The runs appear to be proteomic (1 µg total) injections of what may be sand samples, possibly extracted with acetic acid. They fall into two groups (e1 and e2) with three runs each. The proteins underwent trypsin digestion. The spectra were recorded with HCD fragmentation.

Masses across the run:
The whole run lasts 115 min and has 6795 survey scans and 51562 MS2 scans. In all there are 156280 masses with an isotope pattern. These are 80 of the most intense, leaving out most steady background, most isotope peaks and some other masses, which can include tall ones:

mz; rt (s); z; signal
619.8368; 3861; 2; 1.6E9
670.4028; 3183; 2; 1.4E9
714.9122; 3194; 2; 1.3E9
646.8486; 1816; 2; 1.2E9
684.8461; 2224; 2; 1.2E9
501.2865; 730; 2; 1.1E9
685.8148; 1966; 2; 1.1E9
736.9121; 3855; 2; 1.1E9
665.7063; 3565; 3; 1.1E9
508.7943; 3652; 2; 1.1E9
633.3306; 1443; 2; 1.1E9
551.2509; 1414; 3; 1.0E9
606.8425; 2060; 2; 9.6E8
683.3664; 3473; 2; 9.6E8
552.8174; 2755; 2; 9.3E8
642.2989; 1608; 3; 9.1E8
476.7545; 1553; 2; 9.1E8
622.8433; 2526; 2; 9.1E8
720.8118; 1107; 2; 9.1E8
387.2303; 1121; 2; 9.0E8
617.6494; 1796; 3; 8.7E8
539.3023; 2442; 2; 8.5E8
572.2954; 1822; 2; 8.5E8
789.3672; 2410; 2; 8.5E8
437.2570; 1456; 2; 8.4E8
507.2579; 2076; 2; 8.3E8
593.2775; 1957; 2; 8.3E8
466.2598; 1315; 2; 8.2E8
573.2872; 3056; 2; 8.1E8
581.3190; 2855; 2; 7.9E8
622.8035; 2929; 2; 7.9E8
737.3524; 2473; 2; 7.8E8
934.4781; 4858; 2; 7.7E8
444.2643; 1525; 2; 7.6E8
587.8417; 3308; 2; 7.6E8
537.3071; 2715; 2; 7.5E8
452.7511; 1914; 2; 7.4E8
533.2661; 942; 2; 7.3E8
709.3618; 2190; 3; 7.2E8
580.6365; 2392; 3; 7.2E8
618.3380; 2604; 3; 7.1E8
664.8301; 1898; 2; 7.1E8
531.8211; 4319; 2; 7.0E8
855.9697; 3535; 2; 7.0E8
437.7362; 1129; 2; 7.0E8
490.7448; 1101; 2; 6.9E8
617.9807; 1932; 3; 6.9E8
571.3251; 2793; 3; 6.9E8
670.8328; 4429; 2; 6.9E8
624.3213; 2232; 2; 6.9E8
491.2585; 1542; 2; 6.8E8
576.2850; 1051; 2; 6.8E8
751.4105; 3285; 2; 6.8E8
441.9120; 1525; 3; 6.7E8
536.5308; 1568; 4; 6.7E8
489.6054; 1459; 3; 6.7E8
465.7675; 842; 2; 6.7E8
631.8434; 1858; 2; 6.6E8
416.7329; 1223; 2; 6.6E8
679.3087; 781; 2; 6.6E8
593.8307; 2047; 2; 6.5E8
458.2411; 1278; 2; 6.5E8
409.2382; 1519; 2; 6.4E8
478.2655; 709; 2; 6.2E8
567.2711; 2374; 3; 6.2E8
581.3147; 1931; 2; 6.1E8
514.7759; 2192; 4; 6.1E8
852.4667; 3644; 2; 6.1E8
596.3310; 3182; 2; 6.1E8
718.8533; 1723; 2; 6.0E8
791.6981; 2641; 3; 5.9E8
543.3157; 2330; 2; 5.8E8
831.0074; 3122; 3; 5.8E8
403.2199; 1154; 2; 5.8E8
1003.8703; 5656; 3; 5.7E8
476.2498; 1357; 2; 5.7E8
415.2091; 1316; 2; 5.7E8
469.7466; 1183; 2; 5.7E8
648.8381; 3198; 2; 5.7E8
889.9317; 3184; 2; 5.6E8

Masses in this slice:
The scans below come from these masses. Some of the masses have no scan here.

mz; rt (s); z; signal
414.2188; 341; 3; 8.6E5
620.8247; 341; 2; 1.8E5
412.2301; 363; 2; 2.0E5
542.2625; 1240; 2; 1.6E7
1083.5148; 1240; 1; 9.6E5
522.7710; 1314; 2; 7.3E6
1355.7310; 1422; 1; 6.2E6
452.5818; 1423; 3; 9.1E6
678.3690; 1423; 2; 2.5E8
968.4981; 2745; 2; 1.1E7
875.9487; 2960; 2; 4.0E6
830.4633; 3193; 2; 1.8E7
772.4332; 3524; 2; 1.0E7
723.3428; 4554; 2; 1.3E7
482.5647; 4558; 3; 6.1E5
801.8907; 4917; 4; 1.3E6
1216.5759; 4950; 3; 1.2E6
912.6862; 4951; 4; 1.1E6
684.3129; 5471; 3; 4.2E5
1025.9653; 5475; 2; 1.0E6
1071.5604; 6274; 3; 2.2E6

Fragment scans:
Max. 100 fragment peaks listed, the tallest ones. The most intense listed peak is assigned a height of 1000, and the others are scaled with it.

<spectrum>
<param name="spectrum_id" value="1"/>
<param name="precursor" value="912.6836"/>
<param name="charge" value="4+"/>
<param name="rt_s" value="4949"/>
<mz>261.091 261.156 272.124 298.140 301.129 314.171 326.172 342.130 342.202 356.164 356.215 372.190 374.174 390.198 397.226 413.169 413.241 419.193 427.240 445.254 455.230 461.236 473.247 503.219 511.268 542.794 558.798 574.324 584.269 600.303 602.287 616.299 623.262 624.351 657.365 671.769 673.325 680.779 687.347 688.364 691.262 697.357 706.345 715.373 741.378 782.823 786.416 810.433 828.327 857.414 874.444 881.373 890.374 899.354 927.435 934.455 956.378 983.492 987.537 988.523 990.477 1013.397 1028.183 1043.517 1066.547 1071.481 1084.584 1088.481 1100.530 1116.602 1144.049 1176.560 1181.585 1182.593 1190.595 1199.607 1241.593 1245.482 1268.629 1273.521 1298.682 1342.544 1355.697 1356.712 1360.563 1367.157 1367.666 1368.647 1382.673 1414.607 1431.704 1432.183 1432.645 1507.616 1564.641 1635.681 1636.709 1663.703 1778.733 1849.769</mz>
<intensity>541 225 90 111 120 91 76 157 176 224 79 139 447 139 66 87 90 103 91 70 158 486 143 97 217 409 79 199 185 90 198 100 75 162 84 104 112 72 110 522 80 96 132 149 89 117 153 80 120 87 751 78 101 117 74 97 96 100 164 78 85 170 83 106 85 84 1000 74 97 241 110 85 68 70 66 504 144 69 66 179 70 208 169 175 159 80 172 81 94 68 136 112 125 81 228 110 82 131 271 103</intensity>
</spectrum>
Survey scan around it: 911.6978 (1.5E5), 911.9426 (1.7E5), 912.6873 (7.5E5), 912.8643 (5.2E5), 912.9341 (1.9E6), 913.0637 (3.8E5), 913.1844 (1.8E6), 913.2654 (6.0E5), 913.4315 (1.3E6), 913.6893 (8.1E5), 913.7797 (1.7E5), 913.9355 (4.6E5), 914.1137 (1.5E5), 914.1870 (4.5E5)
Sequence: EMLVELAPEDAYDHAGGPYSFGVDPIWNIAENK, firm
Peak assignments:
mz,ion
261.156,y2
390.198,y3
461.236,y4
574.324,y5
688.364,y6
874.444,y7
987.537,y8
1084.584,y9
542.794,y9^2+
1199.607,y10
600.303,y10^2+
1298.682,y11
1355.697,y12
1144.049,y21^2+
261.091,b2
374.174,b3
473.247,b4
602.287,b5
715.373,b6
786.416,b7
372.190,y3-18
857.414,y7-17
1181.585,y10-18
1182.593,y10-17
356.164,b3-18
455.230,b4-18
584.269,b5-18
697.357,b6-18
272.124,int(GVD)
298.140,int(APE)
301.129,int(WN)
314.171,int(ELA)
326.172,int(DPI)
342.130,int(PED)
342.202,int(LVE)
397.226,int(PIW)
413.169,int(APED)
413.241,int(VELA)
419.193,int(FGVD)
511.268,int(PIWN)
624.351,int(PIWNI)
691.262,int(PEDAYD)
1356.712,y12 isotope

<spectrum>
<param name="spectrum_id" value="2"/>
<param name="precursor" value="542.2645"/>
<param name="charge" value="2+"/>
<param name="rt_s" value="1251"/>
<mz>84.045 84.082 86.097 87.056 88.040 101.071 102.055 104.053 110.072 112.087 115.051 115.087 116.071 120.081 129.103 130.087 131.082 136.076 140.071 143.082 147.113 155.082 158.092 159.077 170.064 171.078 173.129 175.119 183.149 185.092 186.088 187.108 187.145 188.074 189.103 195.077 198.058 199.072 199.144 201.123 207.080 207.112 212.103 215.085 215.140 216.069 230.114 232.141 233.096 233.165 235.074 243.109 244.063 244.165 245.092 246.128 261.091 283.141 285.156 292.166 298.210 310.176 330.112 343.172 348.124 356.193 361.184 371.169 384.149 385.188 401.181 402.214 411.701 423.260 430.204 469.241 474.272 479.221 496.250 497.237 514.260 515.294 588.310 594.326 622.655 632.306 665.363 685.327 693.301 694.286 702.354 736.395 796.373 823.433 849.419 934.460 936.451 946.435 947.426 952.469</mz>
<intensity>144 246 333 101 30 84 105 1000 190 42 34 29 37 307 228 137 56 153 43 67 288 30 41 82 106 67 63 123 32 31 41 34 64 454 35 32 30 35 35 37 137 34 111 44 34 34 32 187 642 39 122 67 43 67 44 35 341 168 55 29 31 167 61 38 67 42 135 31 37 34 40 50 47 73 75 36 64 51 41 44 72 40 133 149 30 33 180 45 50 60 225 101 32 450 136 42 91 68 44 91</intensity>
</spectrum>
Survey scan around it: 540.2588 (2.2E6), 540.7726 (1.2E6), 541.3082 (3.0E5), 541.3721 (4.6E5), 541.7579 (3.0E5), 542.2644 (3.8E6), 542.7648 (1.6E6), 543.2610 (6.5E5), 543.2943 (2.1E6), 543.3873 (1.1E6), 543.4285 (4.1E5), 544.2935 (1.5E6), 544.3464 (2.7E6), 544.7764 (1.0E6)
Sequence: MESAAGNLYK, firm
Peak assignments:
mz,ion
147.113,y1
310.176,y2
423.260,y3
594.326,y5
665.363,y6
736.395,y7
823.433,y8
952.469,y9
261.091,b2
348.124,b3
129.103,y1-18
130.087,y1-17
292.166,y2-18
934.460,y9-18
330.112,b3-18
233.096,a2
115.087,int(AA-28)
131.082,int(SA-28)
143.082,int(AA)
159.077,int(SA)
212.103,int(SAA-18)
230.114,int(SAA)
243.109,int(AGN)
285.156,int(GNL)
356.193,int(AGNL)
84.045,Imm-E-18
84.082,Imm-K-17
86.097,Imm-L/I
87.056,Imm-N
102.055,Imm-E
104.053,Imm-M
136.076,Imm-Y

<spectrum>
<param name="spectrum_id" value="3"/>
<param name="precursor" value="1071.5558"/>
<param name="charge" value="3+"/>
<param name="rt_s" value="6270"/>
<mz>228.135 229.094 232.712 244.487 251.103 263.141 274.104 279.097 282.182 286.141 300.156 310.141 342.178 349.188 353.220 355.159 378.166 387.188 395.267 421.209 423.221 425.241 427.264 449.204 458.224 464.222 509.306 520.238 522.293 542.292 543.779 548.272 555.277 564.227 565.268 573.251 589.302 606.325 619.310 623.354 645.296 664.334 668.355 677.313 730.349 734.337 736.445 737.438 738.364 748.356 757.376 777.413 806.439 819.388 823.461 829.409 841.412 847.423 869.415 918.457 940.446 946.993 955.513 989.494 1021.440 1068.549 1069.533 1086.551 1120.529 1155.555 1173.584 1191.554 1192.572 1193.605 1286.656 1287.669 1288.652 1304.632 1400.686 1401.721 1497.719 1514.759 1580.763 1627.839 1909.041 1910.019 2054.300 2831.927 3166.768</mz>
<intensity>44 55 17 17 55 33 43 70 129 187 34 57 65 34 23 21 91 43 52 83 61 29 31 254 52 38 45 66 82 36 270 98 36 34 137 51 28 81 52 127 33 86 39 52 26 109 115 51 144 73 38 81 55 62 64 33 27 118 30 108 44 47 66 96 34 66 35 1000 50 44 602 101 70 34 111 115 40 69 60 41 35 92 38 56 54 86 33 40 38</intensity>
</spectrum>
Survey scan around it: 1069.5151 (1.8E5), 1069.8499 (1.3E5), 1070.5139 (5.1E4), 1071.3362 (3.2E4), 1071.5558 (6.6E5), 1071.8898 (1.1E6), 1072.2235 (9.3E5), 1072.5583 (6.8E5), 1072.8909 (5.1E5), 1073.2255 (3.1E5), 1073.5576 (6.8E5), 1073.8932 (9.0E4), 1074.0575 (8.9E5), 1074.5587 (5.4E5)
Sequence: AVDYVADLASDALPAILNNLSPPDIVTDMAK, firm
Peak assignments:
mz,ion
349.188,y3
464.222,y4
565.268,y5
664.334,y6
777.413,y7
989.494,y9
1086.551,y10
543.779,y10^2+
1173.584,y11
1286.656,y12
1514.759,y14
1627.839,y15
286.141,b3
449.204,b4
548.272,b5
619.310,b6
734.337,b7
847.423,b8
918.457,b9
1120.529,b11
1191.554,b12
1304.632,b13
1068.549,y10-18
1069.533,y10-17
1497.719,y14-17
1288.652,y25-18^2+
829.409,b8-18
421.209,a4
228.135,int(LN)
229.094,int(NN)
251.103,int(DY-28)
263.141,int(YV)
274.104,int(ASD)
279.097,int(DY)
282.182,int(ALP)
300.156,int(ADL)
310.141,int(PPD)
342.178,int(LNN)
353.220,int(ALPA)
378.166,int(VDY)
387.188,int(DLAS)
395.267,int(LPAI)
423.221,int(PPDI)
425.241,int(PDIV)
509.306,int(PAILN)
522.293,int(PPDIV)
623.354,int(PAILNN)
1287.669,y12 isotope

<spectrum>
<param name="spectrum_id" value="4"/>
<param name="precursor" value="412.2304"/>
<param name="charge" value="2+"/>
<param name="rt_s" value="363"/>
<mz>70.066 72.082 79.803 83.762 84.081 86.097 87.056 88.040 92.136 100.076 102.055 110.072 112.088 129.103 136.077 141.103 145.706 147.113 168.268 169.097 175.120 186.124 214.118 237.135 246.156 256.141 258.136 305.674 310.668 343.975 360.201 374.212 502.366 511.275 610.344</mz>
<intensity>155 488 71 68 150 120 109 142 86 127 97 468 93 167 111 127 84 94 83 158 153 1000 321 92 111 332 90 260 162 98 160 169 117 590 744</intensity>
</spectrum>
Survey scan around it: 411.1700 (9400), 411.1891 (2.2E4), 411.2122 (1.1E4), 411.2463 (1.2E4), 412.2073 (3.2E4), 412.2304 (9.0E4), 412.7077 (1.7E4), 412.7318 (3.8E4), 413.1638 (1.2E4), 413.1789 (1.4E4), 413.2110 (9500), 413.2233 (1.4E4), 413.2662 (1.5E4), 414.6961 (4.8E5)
Sequence: NVVHQAR, firm
Peak assignments:
mz,ion
175.120,y1
246.156,y2
374.212,y3
511.275,y4
256.141,y4^2+
610.344,y5
305.674,y5^2+
214.118,b2
87.056,a1
186.124,a2
237.135,int(VH)
72.082,Imm-V
110.072,Imm-H
112.088,Imm-R-17

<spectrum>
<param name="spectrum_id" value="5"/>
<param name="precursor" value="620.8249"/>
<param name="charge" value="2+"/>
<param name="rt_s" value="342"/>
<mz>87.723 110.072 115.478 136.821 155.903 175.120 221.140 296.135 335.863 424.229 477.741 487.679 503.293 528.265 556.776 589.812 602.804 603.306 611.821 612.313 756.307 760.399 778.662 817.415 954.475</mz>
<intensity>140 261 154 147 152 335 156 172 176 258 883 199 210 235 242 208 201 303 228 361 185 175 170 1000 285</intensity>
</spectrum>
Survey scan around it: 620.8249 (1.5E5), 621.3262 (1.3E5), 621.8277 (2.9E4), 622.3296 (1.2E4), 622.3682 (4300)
Sequence: KGTHGQEQVTR, firm
Peak assignments:
mz,ion
175.120,y1
503.293,y4
760.399,y6
817.415,y7
954.475,y8
477.741,y8^2+
528.265,y9^2+
556.776,y10^2+
424.229,b4
611.821,prec-18^2+
612.313,prec-17^2+
296.135,int(GTH)
110.072,Imm-H

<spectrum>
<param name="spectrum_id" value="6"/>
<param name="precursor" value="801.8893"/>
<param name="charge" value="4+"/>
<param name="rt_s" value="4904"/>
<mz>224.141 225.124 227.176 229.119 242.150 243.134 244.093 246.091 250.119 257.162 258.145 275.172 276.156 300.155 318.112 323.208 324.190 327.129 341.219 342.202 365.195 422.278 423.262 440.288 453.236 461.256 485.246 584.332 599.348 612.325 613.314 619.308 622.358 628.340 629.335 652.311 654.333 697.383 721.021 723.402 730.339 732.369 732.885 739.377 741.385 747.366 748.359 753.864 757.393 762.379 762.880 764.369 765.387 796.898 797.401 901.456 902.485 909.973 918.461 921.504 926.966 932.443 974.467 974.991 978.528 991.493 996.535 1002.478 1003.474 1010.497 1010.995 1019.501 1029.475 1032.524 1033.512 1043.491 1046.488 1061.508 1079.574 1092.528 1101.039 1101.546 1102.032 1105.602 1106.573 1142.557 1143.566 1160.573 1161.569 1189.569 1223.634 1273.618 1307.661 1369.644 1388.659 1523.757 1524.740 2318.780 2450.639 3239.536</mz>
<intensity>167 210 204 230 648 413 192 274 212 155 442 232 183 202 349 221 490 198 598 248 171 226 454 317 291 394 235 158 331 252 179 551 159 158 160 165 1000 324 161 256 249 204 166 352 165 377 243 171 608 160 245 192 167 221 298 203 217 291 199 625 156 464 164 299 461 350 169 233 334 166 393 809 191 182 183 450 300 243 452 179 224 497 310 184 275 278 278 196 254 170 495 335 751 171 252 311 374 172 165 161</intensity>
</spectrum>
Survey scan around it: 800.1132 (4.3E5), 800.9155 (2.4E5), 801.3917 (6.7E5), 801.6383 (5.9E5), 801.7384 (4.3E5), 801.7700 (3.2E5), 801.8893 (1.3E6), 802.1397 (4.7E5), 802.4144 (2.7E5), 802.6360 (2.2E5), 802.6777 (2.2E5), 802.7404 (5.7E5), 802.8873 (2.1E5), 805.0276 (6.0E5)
Sequence: no confident match

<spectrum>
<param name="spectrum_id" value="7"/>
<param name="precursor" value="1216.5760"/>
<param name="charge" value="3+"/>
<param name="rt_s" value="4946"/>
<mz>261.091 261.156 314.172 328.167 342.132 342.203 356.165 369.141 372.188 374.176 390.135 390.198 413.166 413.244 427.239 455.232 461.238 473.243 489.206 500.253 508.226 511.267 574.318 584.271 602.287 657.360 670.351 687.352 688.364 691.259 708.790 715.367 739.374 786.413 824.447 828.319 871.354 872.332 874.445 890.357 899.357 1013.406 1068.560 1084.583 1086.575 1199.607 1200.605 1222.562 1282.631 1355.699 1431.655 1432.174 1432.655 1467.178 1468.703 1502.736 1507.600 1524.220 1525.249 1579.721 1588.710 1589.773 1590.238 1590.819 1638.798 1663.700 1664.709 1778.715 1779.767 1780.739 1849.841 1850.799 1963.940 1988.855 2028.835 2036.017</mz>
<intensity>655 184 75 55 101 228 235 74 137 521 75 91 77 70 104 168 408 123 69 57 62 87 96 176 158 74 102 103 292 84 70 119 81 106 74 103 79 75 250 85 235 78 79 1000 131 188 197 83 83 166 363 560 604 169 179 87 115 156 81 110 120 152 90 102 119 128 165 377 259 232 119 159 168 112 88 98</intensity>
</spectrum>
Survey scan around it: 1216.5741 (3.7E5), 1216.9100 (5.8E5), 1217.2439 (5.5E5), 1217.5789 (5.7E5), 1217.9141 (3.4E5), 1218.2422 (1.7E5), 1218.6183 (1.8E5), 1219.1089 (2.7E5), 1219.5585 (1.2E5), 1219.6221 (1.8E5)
The same neutral mass as scan 1, in a different charge state and at about the same time. Recurring here: that scan's y3, y4, y5, y6, y7, y9, y10 and y12.
Sequence: EMLVELAPEDAYDHAGGPYSFGVDPIWNIAENK, firm
Peak assignments:
mz,ion
261.156,y2
390.198,y3
461.238,y4
574.318,y5
688.364,y6
874.445,y7
1084.583,y9
1199.607,y10
1355.699,y12
1963.940,y18
1431.655,y26^2+
1467.178,y27^2+
261.091,b2
374.176,b3
473.243,b4
602.287,b5
715.367,b6
786.413,b7
372.188,y3-18
670.351,y6-18
1579.721,y29-17^2+
356.165,b3-18
455.232,b4-18
584.271,b5-18
314.172,int(ELA)
342.132,int(PED)
342.203,int(LVE)
413.166,int(APED)
511.267,int(PIWN)
691.259,int(PEDAYD)
1200.605,y10 isotope

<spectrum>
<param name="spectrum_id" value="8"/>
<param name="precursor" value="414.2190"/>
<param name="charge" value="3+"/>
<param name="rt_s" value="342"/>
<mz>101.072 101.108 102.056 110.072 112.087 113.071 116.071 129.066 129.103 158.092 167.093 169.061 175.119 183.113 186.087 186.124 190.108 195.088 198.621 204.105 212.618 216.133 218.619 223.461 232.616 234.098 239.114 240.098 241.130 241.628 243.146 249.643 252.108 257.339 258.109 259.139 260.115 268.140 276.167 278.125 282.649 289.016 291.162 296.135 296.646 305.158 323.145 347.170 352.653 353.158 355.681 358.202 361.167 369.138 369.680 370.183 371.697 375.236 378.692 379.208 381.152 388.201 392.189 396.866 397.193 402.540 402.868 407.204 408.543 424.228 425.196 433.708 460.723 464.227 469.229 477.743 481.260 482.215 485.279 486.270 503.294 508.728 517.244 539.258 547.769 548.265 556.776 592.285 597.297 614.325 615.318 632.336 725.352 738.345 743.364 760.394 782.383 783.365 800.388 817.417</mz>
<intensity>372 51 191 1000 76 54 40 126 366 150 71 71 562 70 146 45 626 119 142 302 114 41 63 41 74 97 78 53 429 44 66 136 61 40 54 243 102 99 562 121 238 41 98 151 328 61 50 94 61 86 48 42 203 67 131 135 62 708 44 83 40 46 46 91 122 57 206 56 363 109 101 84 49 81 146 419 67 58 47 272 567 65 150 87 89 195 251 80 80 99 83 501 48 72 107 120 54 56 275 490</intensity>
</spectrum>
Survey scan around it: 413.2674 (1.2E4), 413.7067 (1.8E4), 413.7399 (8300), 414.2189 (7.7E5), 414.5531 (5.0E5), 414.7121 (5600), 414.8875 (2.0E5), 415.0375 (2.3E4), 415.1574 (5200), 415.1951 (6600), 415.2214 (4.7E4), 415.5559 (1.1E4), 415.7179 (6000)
The same neutral mass as scan 5, in a different charge state and at about the same time. Recurring here: that scan's b4, y1, y4, y6, y7, y8^2+ and y10^2+.
Sequence: KGTHGQEQVTR, firm
Peak assignments:
mz,ion
175.119,y1
276.167,y2
375.236,y3
503.294,y4
632.336,y5
760.394,y6
817.417,y7
477.743,y8^2+
556.776,y10^2+
186.124,b2
424.228,b4
212.618,b4^2+
241.130,b5^2+
305.158,b6^2+
369.680,b7^2+
433.708,b8^2+
158.092,y1-17
259.139,y2-17
485.279,y4-18
486.270,y4-17
243.146,y4-18^2+
614.325,y5-18
743.364,y6-17
371.697,y6-18^2+
800.388,y7-17
469.229,y8-17^2+
547.769,y10-18^2+
548.265,y10-17^2+
407.204,b4-17
204.105,b4-17^2+
464.227,b5-17
232.616,b5-17^2+
592.285,b6-17
296.646,b6-17^2+
361.167,b7-17^2+
425.196,b8-17^2+
101.108,a1
408.543,prec-17^3+
167.093,int(HG-28)
186.087,int(GQ)
195.088,int(HG)
239.114,int(TH)
240.098,int(QE-18)
258.109,int(QE)
278.125,int(GTH-18)
296.135,int(GTH)
323.145,int(HGQ)
353.158,int(GTHG)
101.072,Imm-Q
102.056,Imm-E
110.072,Imm-H
112.087,Imm-R-17

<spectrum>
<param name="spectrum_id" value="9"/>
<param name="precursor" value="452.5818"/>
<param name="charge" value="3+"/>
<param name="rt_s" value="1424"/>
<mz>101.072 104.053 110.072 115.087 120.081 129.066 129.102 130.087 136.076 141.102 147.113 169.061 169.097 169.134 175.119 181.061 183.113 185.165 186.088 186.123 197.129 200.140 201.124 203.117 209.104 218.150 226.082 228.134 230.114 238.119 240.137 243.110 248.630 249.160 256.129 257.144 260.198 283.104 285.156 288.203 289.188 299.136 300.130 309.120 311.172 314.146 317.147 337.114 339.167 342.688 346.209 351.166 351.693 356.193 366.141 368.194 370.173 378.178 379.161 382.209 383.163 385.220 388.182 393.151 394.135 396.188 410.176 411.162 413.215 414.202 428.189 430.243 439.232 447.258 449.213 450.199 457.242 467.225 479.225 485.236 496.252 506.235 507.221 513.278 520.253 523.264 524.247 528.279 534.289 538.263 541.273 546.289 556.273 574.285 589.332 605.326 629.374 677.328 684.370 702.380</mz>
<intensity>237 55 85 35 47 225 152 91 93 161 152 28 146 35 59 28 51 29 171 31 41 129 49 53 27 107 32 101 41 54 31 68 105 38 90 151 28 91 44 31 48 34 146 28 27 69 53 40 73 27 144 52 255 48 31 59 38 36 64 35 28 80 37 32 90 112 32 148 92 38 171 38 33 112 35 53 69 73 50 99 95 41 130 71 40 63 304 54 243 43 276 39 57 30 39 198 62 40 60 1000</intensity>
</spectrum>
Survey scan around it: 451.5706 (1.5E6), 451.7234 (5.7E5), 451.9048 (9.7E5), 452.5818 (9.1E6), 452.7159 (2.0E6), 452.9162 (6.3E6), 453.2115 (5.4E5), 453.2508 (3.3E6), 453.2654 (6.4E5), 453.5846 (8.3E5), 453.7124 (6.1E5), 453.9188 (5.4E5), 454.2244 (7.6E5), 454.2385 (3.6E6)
Sequence: GAGQNIIPASTGAAK, firm
Peak assignments:
mz,ion
147.113,y1
218.150,y2
289.188,y3
346.209,y4
447.258,y5
534.289,y6
605.326,y7
702.380,y8
351.693,y8^2+
129.066,b2
186.088,b3
314.146,b4
428.189,b5
541.273,b6
129.102,y1-18
130.087,y1-17
200.140,y2-18
201.124,y2-17
684.370,y8-18
342.688,y8-18^2+
410.176,b5-18
411.162,b5-17
523.264,b6-18
524.247,b6-17
101.072,a2
513.278,a6
141.102,int(PA-28)
169.097,int(PA)
228.134,int(NI)
230.114,int(TGA)
238.119,int(PAS-18)
243.110,int(QN)
256.129,int(PAS)
300.130,int(GQN)
317.147,int(ASTG)
356.193,int(QNI)
413.215,int(GQNI)
485.236,int(PASTGA)

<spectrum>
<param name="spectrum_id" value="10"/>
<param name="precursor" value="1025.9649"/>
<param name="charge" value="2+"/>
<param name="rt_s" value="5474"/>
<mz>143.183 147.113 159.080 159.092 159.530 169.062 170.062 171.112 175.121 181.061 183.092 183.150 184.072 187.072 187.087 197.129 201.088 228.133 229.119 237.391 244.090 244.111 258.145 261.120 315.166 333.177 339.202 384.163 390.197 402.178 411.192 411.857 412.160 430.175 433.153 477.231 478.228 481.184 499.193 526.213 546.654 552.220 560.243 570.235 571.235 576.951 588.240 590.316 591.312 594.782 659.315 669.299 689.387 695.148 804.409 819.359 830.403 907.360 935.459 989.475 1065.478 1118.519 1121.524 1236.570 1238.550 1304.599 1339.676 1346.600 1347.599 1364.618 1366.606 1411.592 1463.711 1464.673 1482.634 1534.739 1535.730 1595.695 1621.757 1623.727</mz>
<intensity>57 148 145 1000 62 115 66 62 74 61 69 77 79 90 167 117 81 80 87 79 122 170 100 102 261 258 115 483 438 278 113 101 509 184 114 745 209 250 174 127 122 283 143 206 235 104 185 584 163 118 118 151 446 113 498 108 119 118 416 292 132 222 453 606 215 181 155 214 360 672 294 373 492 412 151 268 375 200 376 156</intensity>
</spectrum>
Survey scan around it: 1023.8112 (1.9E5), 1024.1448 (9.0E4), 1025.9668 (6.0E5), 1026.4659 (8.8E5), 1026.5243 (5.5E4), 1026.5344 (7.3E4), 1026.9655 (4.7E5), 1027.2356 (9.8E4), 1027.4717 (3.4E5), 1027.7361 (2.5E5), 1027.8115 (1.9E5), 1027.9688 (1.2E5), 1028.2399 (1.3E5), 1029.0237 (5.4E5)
Sequence: EGGWSAVQDWMDVLSGGEK, firm
Peak assignments:
mz,ion
147.113,y1
333.177,y3
390.197,y4
477.231,y5
590.316,y6
689.387,y7
804.409,y8
935.459,y9
1121.524,y10
1236.570,y11
1364.618,y12
1463.711,y13
1534.739,y14
1621.757,y15
187.072,b2
244.090,b3
430.175,b4
588.240,b6
258.145,y2-18
315.166,y3-18
1346.600,y12-18
1347.599,y12-17
169.062,b2-18
412.160,b4-18
499.193,b5-18
570.235,b6-18
669.299,b7-18
159.080,a2
402.178,a4
171.112,int(AV)
228.133,int(VQ)
433.153,int(DWM)
159.092,Imm-W
1535.730,y14 isotope

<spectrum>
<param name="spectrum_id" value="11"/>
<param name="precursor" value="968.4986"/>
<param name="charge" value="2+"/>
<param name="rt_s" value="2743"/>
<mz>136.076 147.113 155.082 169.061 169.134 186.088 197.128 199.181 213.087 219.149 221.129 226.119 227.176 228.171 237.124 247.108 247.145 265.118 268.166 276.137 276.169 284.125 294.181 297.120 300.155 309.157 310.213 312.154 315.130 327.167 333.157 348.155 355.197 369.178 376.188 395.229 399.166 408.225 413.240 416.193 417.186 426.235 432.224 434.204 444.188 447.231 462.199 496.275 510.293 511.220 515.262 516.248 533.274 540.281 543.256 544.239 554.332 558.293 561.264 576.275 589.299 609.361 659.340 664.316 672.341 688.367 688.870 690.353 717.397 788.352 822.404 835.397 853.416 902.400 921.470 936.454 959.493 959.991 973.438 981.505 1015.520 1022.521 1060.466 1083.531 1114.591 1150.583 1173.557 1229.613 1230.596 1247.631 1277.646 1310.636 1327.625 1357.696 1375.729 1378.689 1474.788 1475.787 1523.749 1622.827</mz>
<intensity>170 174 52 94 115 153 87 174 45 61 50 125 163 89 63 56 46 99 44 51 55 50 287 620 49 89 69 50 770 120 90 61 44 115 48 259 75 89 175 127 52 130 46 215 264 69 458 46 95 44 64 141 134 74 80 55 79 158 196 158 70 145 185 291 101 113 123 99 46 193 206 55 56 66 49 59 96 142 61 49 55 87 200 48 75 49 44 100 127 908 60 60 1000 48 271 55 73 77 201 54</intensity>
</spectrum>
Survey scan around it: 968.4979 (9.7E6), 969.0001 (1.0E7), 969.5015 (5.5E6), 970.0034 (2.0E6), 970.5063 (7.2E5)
Sequence: EGQFVKPQTVYTYTFK, firm
Peak assignments:
mz,ion
147.113,y1
294.181,y2
395.229,y3
558.293,y4
659.340,y5
822.404,y6
921.470,y7
1022.521,y8
1150.583,y9
1247.631,y10
1375.729,y11
688.367,y11^2+
1474.788,y12
315.130,b3
462.199,b4
561.264,b5
1015.520,b9
1114.591,b10
1277.646,b11
1378.689,b12
276.169,y2-18
540.281,y4-18
1229.613,y10-18
1230.596,y10-17
169.061,b2-18
297.120,b3-18
444.188,b4-18
543.256,b5-18
544.239,b5-17
672.341,b6-17
1523.749,b13-18
434.204,a4
533.274,a5
959.493,prec-18^2+
959.991,prec-17^2+
186.088,int(GQ)
219.149,int(FV-28)
226.119,int(PQ)
228.171,int(VK)
237.124,int(YT-28)
247.108,int(YT-18)
247.145,int(FV)
265.118,int(YT)
276.137,int(QF)
309.157,int(PQT-18)
327.167,int(PQT)
333.157,int(GQF)
426.235,int(PQTV)
432.224,int(GQFV)
589.299,int(PQTVY)
136.076,Imm-Y
688.870,y11^2+ isotope
1475.787,y12 isotope

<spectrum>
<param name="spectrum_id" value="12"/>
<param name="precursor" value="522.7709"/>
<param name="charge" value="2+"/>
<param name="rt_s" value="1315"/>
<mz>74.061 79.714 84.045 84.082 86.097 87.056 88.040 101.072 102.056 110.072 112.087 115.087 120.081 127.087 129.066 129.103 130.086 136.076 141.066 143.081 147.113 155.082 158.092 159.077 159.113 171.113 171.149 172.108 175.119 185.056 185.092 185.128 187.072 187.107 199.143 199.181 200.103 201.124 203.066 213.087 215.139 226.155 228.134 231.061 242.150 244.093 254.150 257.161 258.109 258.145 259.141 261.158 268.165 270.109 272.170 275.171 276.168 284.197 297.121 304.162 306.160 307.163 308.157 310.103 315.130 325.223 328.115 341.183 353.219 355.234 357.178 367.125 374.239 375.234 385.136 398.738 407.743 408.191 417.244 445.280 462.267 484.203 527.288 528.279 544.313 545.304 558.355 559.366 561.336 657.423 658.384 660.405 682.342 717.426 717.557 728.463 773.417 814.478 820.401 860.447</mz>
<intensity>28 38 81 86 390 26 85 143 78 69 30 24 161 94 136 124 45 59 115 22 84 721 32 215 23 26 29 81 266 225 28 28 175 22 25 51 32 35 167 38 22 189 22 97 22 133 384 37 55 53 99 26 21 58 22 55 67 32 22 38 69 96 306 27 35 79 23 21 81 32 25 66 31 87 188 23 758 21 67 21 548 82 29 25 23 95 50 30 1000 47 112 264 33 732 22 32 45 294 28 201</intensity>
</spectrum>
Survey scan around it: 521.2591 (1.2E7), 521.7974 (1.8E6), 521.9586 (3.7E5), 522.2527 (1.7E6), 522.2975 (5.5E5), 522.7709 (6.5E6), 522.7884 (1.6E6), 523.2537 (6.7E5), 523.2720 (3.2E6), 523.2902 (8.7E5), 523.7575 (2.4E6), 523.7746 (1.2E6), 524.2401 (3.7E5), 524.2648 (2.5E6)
Sequence: DDPGVVSVTR, firm
Peak assignments:
mz,ion
175.119,y1
276.168,y2
375.234,y3
462.267,y4
561.336,y5
660.405,y6
717.426,y7
814.478,y8
407.743,y8^2+
231.061,b2
328.115,b3
385.136,b4
484.203,b5
158.092,y1-17
259.141,y2-17
544.313,y5-17
272.170,y5-18^2+
398.738,y8-18^2+
310.103,b3-18
367.125,b4-18
88.040,a1
203.066,a2
127.087,int(PG-28)
155.082,int(PG)
159.113,int(VS-28)
171.149,int(VV-28)
185.092,int(DP-28)
187.107,int(VS)
199.143,int(VV)
201.124,int(VT)
213.087,int(DP)
254.150,int(PGV)
270.109,int(DPG)
353.219,int(PGVV)
74.061,Imm-T
112.087,Imm-R-17
Likely co-fragmented peptide: GADAAVIAVQK (2+, m/z 521.80): b2 129.066, y1 147.113, b3 244.093, y2 275.171, b4 315.130, y3 374.239, y4 445.280, y7 728.463

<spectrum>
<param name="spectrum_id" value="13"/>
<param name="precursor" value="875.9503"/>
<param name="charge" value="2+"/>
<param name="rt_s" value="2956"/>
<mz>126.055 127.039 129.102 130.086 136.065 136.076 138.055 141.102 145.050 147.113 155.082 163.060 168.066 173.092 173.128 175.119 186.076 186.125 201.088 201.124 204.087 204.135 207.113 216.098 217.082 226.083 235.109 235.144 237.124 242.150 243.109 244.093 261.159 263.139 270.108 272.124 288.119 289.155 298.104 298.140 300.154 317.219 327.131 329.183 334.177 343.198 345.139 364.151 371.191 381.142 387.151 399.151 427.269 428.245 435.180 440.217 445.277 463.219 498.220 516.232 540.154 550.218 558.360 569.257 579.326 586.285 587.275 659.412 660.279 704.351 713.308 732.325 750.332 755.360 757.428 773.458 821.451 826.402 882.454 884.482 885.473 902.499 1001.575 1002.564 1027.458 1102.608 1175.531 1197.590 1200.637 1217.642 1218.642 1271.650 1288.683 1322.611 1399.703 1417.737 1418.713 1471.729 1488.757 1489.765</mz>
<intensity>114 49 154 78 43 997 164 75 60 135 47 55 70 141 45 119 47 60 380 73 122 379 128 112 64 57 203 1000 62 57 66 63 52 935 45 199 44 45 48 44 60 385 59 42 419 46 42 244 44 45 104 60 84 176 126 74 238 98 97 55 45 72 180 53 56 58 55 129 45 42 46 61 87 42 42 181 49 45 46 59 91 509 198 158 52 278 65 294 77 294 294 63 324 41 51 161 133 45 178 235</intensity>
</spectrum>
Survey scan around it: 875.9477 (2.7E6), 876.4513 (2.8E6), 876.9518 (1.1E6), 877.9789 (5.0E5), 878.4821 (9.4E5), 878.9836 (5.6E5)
Sequence: VYAEADTVENTLQLGK, firm
Peak assignments:
mz,ion
147.113,y1
204.135,y2
317.219,y3
445.277,y4
558.360,y5
659.412,y6
773.458,y7
902.499,y8
1001.575,y9
1102.608,y10
1217.642,y11
1288.683,y12
1417.737,y13
1488.757,y14
826.402,y15^2+
263.139,b2
334.177,b3
463.219,b4
750.332,b7
129.102,y1-18
130.086,y1-17
186.125,y2-18
427.269,y4-18
428.245,y4-17
884.482,y8-18
885.473,y8-17
1271.650,y12-17
1399.703,y13-18
1471.729,y14-17
732.325,b7-18
1175.531,b11-18
235.144,a2
173.092,int(AE-28)
173.128,int(TV-28)
201.088,int(AE)
201.124,int(TV)
207.113,int(YA-28)
216.098,int(NT)
217.082,int(DT)
226.083,int(EN-18)
235.109,int(YA)
242.150,int(LQ)
244.093,int(EN)
270.108,int(ADT-18)
272.124,int(AEA)
288.119,int(ADT)
327.131,int(ENT-18)
329.183,int(NTL)
343.198,int(TLQ)
345.139,int(ENT)
364.151,int(YAE)
387.151,int(AEAD)
136.076,Imm-Y
1218.642,y11 isotope
1489.765,y14 isotope

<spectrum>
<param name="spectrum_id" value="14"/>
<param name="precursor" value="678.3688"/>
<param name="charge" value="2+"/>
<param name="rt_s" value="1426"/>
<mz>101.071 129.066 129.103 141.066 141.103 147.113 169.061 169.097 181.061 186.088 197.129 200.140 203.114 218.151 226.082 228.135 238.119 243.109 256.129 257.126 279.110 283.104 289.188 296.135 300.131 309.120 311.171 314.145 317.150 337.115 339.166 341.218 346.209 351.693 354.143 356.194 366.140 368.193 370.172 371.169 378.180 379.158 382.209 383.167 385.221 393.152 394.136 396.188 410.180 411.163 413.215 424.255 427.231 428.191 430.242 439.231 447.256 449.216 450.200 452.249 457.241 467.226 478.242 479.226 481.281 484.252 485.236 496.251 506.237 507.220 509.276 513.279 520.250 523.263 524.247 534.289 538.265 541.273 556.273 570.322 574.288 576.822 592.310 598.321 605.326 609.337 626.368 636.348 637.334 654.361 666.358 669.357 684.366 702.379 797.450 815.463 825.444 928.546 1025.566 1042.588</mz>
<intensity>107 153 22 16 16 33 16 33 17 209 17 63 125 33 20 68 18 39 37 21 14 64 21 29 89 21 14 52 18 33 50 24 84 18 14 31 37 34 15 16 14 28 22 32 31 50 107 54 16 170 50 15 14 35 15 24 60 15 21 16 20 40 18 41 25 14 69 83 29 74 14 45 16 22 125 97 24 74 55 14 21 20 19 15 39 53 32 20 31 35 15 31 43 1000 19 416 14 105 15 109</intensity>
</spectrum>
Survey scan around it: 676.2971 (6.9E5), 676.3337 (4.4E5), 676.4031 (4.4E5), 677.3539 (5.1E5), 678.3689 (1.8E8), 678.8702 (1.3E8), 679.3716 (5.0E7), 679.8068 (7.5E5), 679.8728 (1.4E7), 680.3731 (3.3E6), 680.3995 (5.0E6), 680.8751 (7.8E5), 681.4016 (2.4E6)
Same neutral mass as scan 9, at another charge and at about the same time. Shared peaks include scan 9's y2, y3, y4, y5, y6, y7, y8 and y8^2+.
Sequence: GAGQNIIPASTGAAK, firm
Peak assignments:
mz,ion
147.113,y1
218.151,y2
289.188,y3
346.209,y4
447.256,y5
534.289,y6
605.326,y7
702.379,y8
351.693,y8^2+
815.463,y9
928.546,y10
1042.588,y11
129.066,b2
186.088,b3
314.145,b4
428.191,b5
541.273,b6
654.361,b7
129.103,y1-18
200.140,y2-18
684.366,y8-18
797.450,y9-18
1025.566,y11-17
576.822,y12-18^2+
296.135,b4-18
410.180,b5-18
411.163,b5-17
523.263,b6-18
524.247,b6-17
636.348,b7-18
637.334,b7-17
101.071,a2
513.279,a6
626.368,a7
669.357,prec-18^2+
141.103,int(PA-28)
169.097,int(PA)
228.135,int(NI)
238.119,int(PAS-18)
243.109,int(QN)
256.129,int(PAS)
257.126,int(AGQ)
300.131,int(GQN)
341.218,int(NII)
356.194,int(QNI)
371.169,int(AGQN)
413.215,int(GQNI)
485.236,int(PASTGA)

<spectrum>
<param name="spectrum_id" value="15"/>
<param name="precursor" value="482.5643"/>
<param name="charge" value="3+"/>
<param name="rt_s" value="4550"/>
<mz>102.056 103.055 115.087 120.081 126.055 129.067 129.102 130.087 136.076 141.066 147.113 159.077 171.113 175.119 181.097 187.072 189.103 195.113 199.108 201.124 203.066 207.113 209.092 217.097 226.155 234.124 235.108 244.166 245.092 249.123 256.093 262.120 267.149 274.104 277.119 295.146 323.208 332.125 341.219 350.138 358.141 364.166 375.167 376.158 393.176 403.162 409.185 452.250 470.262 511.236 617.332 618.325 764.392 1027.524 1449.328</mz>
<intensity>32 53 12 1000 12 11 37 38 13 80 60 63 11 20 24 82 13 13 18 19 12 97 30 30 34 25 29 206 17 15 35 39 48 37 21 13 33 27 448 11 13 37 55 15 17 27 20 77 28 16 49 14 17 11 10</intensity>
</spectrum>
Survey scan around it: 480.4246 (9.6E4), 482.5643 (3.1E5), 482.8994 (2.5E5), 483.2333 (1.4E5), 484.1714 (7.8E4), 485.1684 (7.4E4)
Sequence: ADSFFNFFEPPK, firm
Peak assignments:
mz,ion
147.113,y1
244.166,y2
341.219,y3
171.113,y3^2+
470.262,y4
617.332,y5
764.392,y6
187.072,b2
274.104,b3
129.102,y1-18
130.087,y1-17
226.155,y2-18
323.208,y3-18
452.250,y4-18
256.093,b3-18
403.162,b4-18
159.077,a2
195.113,int(PP)
203.066,int(DS)
207.113,int(SF-28)
217.097,int(SF-18)
234.124,int(FN-28)
235.108,int(SF)
249.123,int(FE-28)
262.120,int(FN)
267.149,int(FF-28)
277.119,int(FE)
295.146,int(FF)
332.125,int(DSF-18)
350.138,int(DSF)
409.185,int(FFN)
102.056,Imm-E
120.081,Imm-F

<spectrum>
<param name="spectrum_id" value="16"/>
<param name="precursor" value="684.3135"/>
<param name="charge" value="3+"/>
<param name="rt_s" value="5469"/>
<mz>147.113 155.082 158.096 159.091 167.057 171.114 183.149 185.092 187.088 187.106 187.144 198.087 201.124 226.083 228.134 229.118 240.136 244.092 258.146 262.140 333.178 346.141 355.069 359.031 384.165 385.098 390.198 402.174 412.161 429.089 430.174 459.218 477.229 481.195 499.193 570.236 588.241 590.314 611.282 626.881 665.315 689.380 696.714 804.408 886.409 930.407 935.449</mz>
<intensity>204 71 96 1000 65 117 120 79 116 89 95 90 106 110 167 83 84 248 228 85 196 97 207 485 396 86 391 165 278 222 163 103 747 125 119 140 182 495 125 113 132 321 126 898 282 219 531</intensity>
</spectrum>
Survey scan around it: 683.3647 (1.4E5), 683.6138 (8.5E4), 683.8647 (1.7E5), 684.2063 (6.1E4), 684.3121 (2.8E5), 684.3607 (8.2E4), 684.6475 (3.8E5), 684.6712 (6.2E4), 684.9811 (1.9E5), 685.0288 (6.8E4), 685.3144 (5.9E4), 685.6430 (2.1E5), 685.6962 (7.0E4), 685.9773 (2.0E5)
The same neutral mass as scan 10, in a different charge state and at about the same time. Shared peaks include scan 10's y1, y3, y4, y5, y6, y7, y8 and y9.
Sequence: EGGWSAVQDWMDVLSGGEK, firm
Peak assignments:
mz,ion
147.113,y1
333.178,y3
390.198,y4
477.229,y5
590.314,y6
689.380,y7
804.408,y8
935.449,y9
244.092,b3
430.174,b4
588.241,b6
258.146,y2-18
187.088,y4-17^2+
459.218,y5-18
226.083,b3-18
412.161,b4-18
499.193,b5-18
402.174,a4
171.114,int(AV)
201.124,int(LS)
228.134,int(VQ)
346.141,int(MDV)
159.091,Imm-W

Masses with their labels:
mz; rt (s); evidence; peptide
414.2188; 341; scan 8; KGTHGQEQVTR
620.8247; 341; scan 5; KGTHGQEQVTR
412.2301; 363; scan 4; NVVHQAR
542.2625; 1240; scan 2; MESAAGNLYK
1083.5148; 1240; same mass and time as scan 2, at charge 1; MESAAGNLYK
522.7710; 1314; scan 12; DDPGVVSVTR
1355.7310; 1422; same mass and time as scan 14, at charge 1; GAGQNIIPASTGAAK
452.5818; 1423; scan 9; GAGQNIIPASTGAAK
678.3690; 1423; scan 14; GAGQNIIPASTGAAK
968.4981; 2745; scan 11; EGQFVKPQTVYTYTFK
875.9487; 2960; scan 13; VYAEADTVENTLQLGK
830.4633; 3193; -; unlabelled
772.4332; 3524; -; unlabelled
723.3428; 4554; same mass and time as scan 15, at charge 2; ADSFFNFFEPPK
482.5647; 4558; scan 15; ADSFFNFFEPPK
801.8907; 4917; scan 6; unlabelled
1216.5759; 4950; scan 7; EMLVELAPEDAYDHAGGPYSFGVDPIWNIAENK
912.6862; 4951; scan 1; EMLVELAPEDAYDHAGGPYSFGVDPIWNIAENK
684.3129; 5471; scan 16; EGGWSAVQDWMDVLSGGEK
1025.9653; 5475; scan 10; EGGWSAVQDWMDVLSGGEK
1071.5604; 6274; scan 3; AVDYVADLASDALPAILNNLSPPDIVTDMAK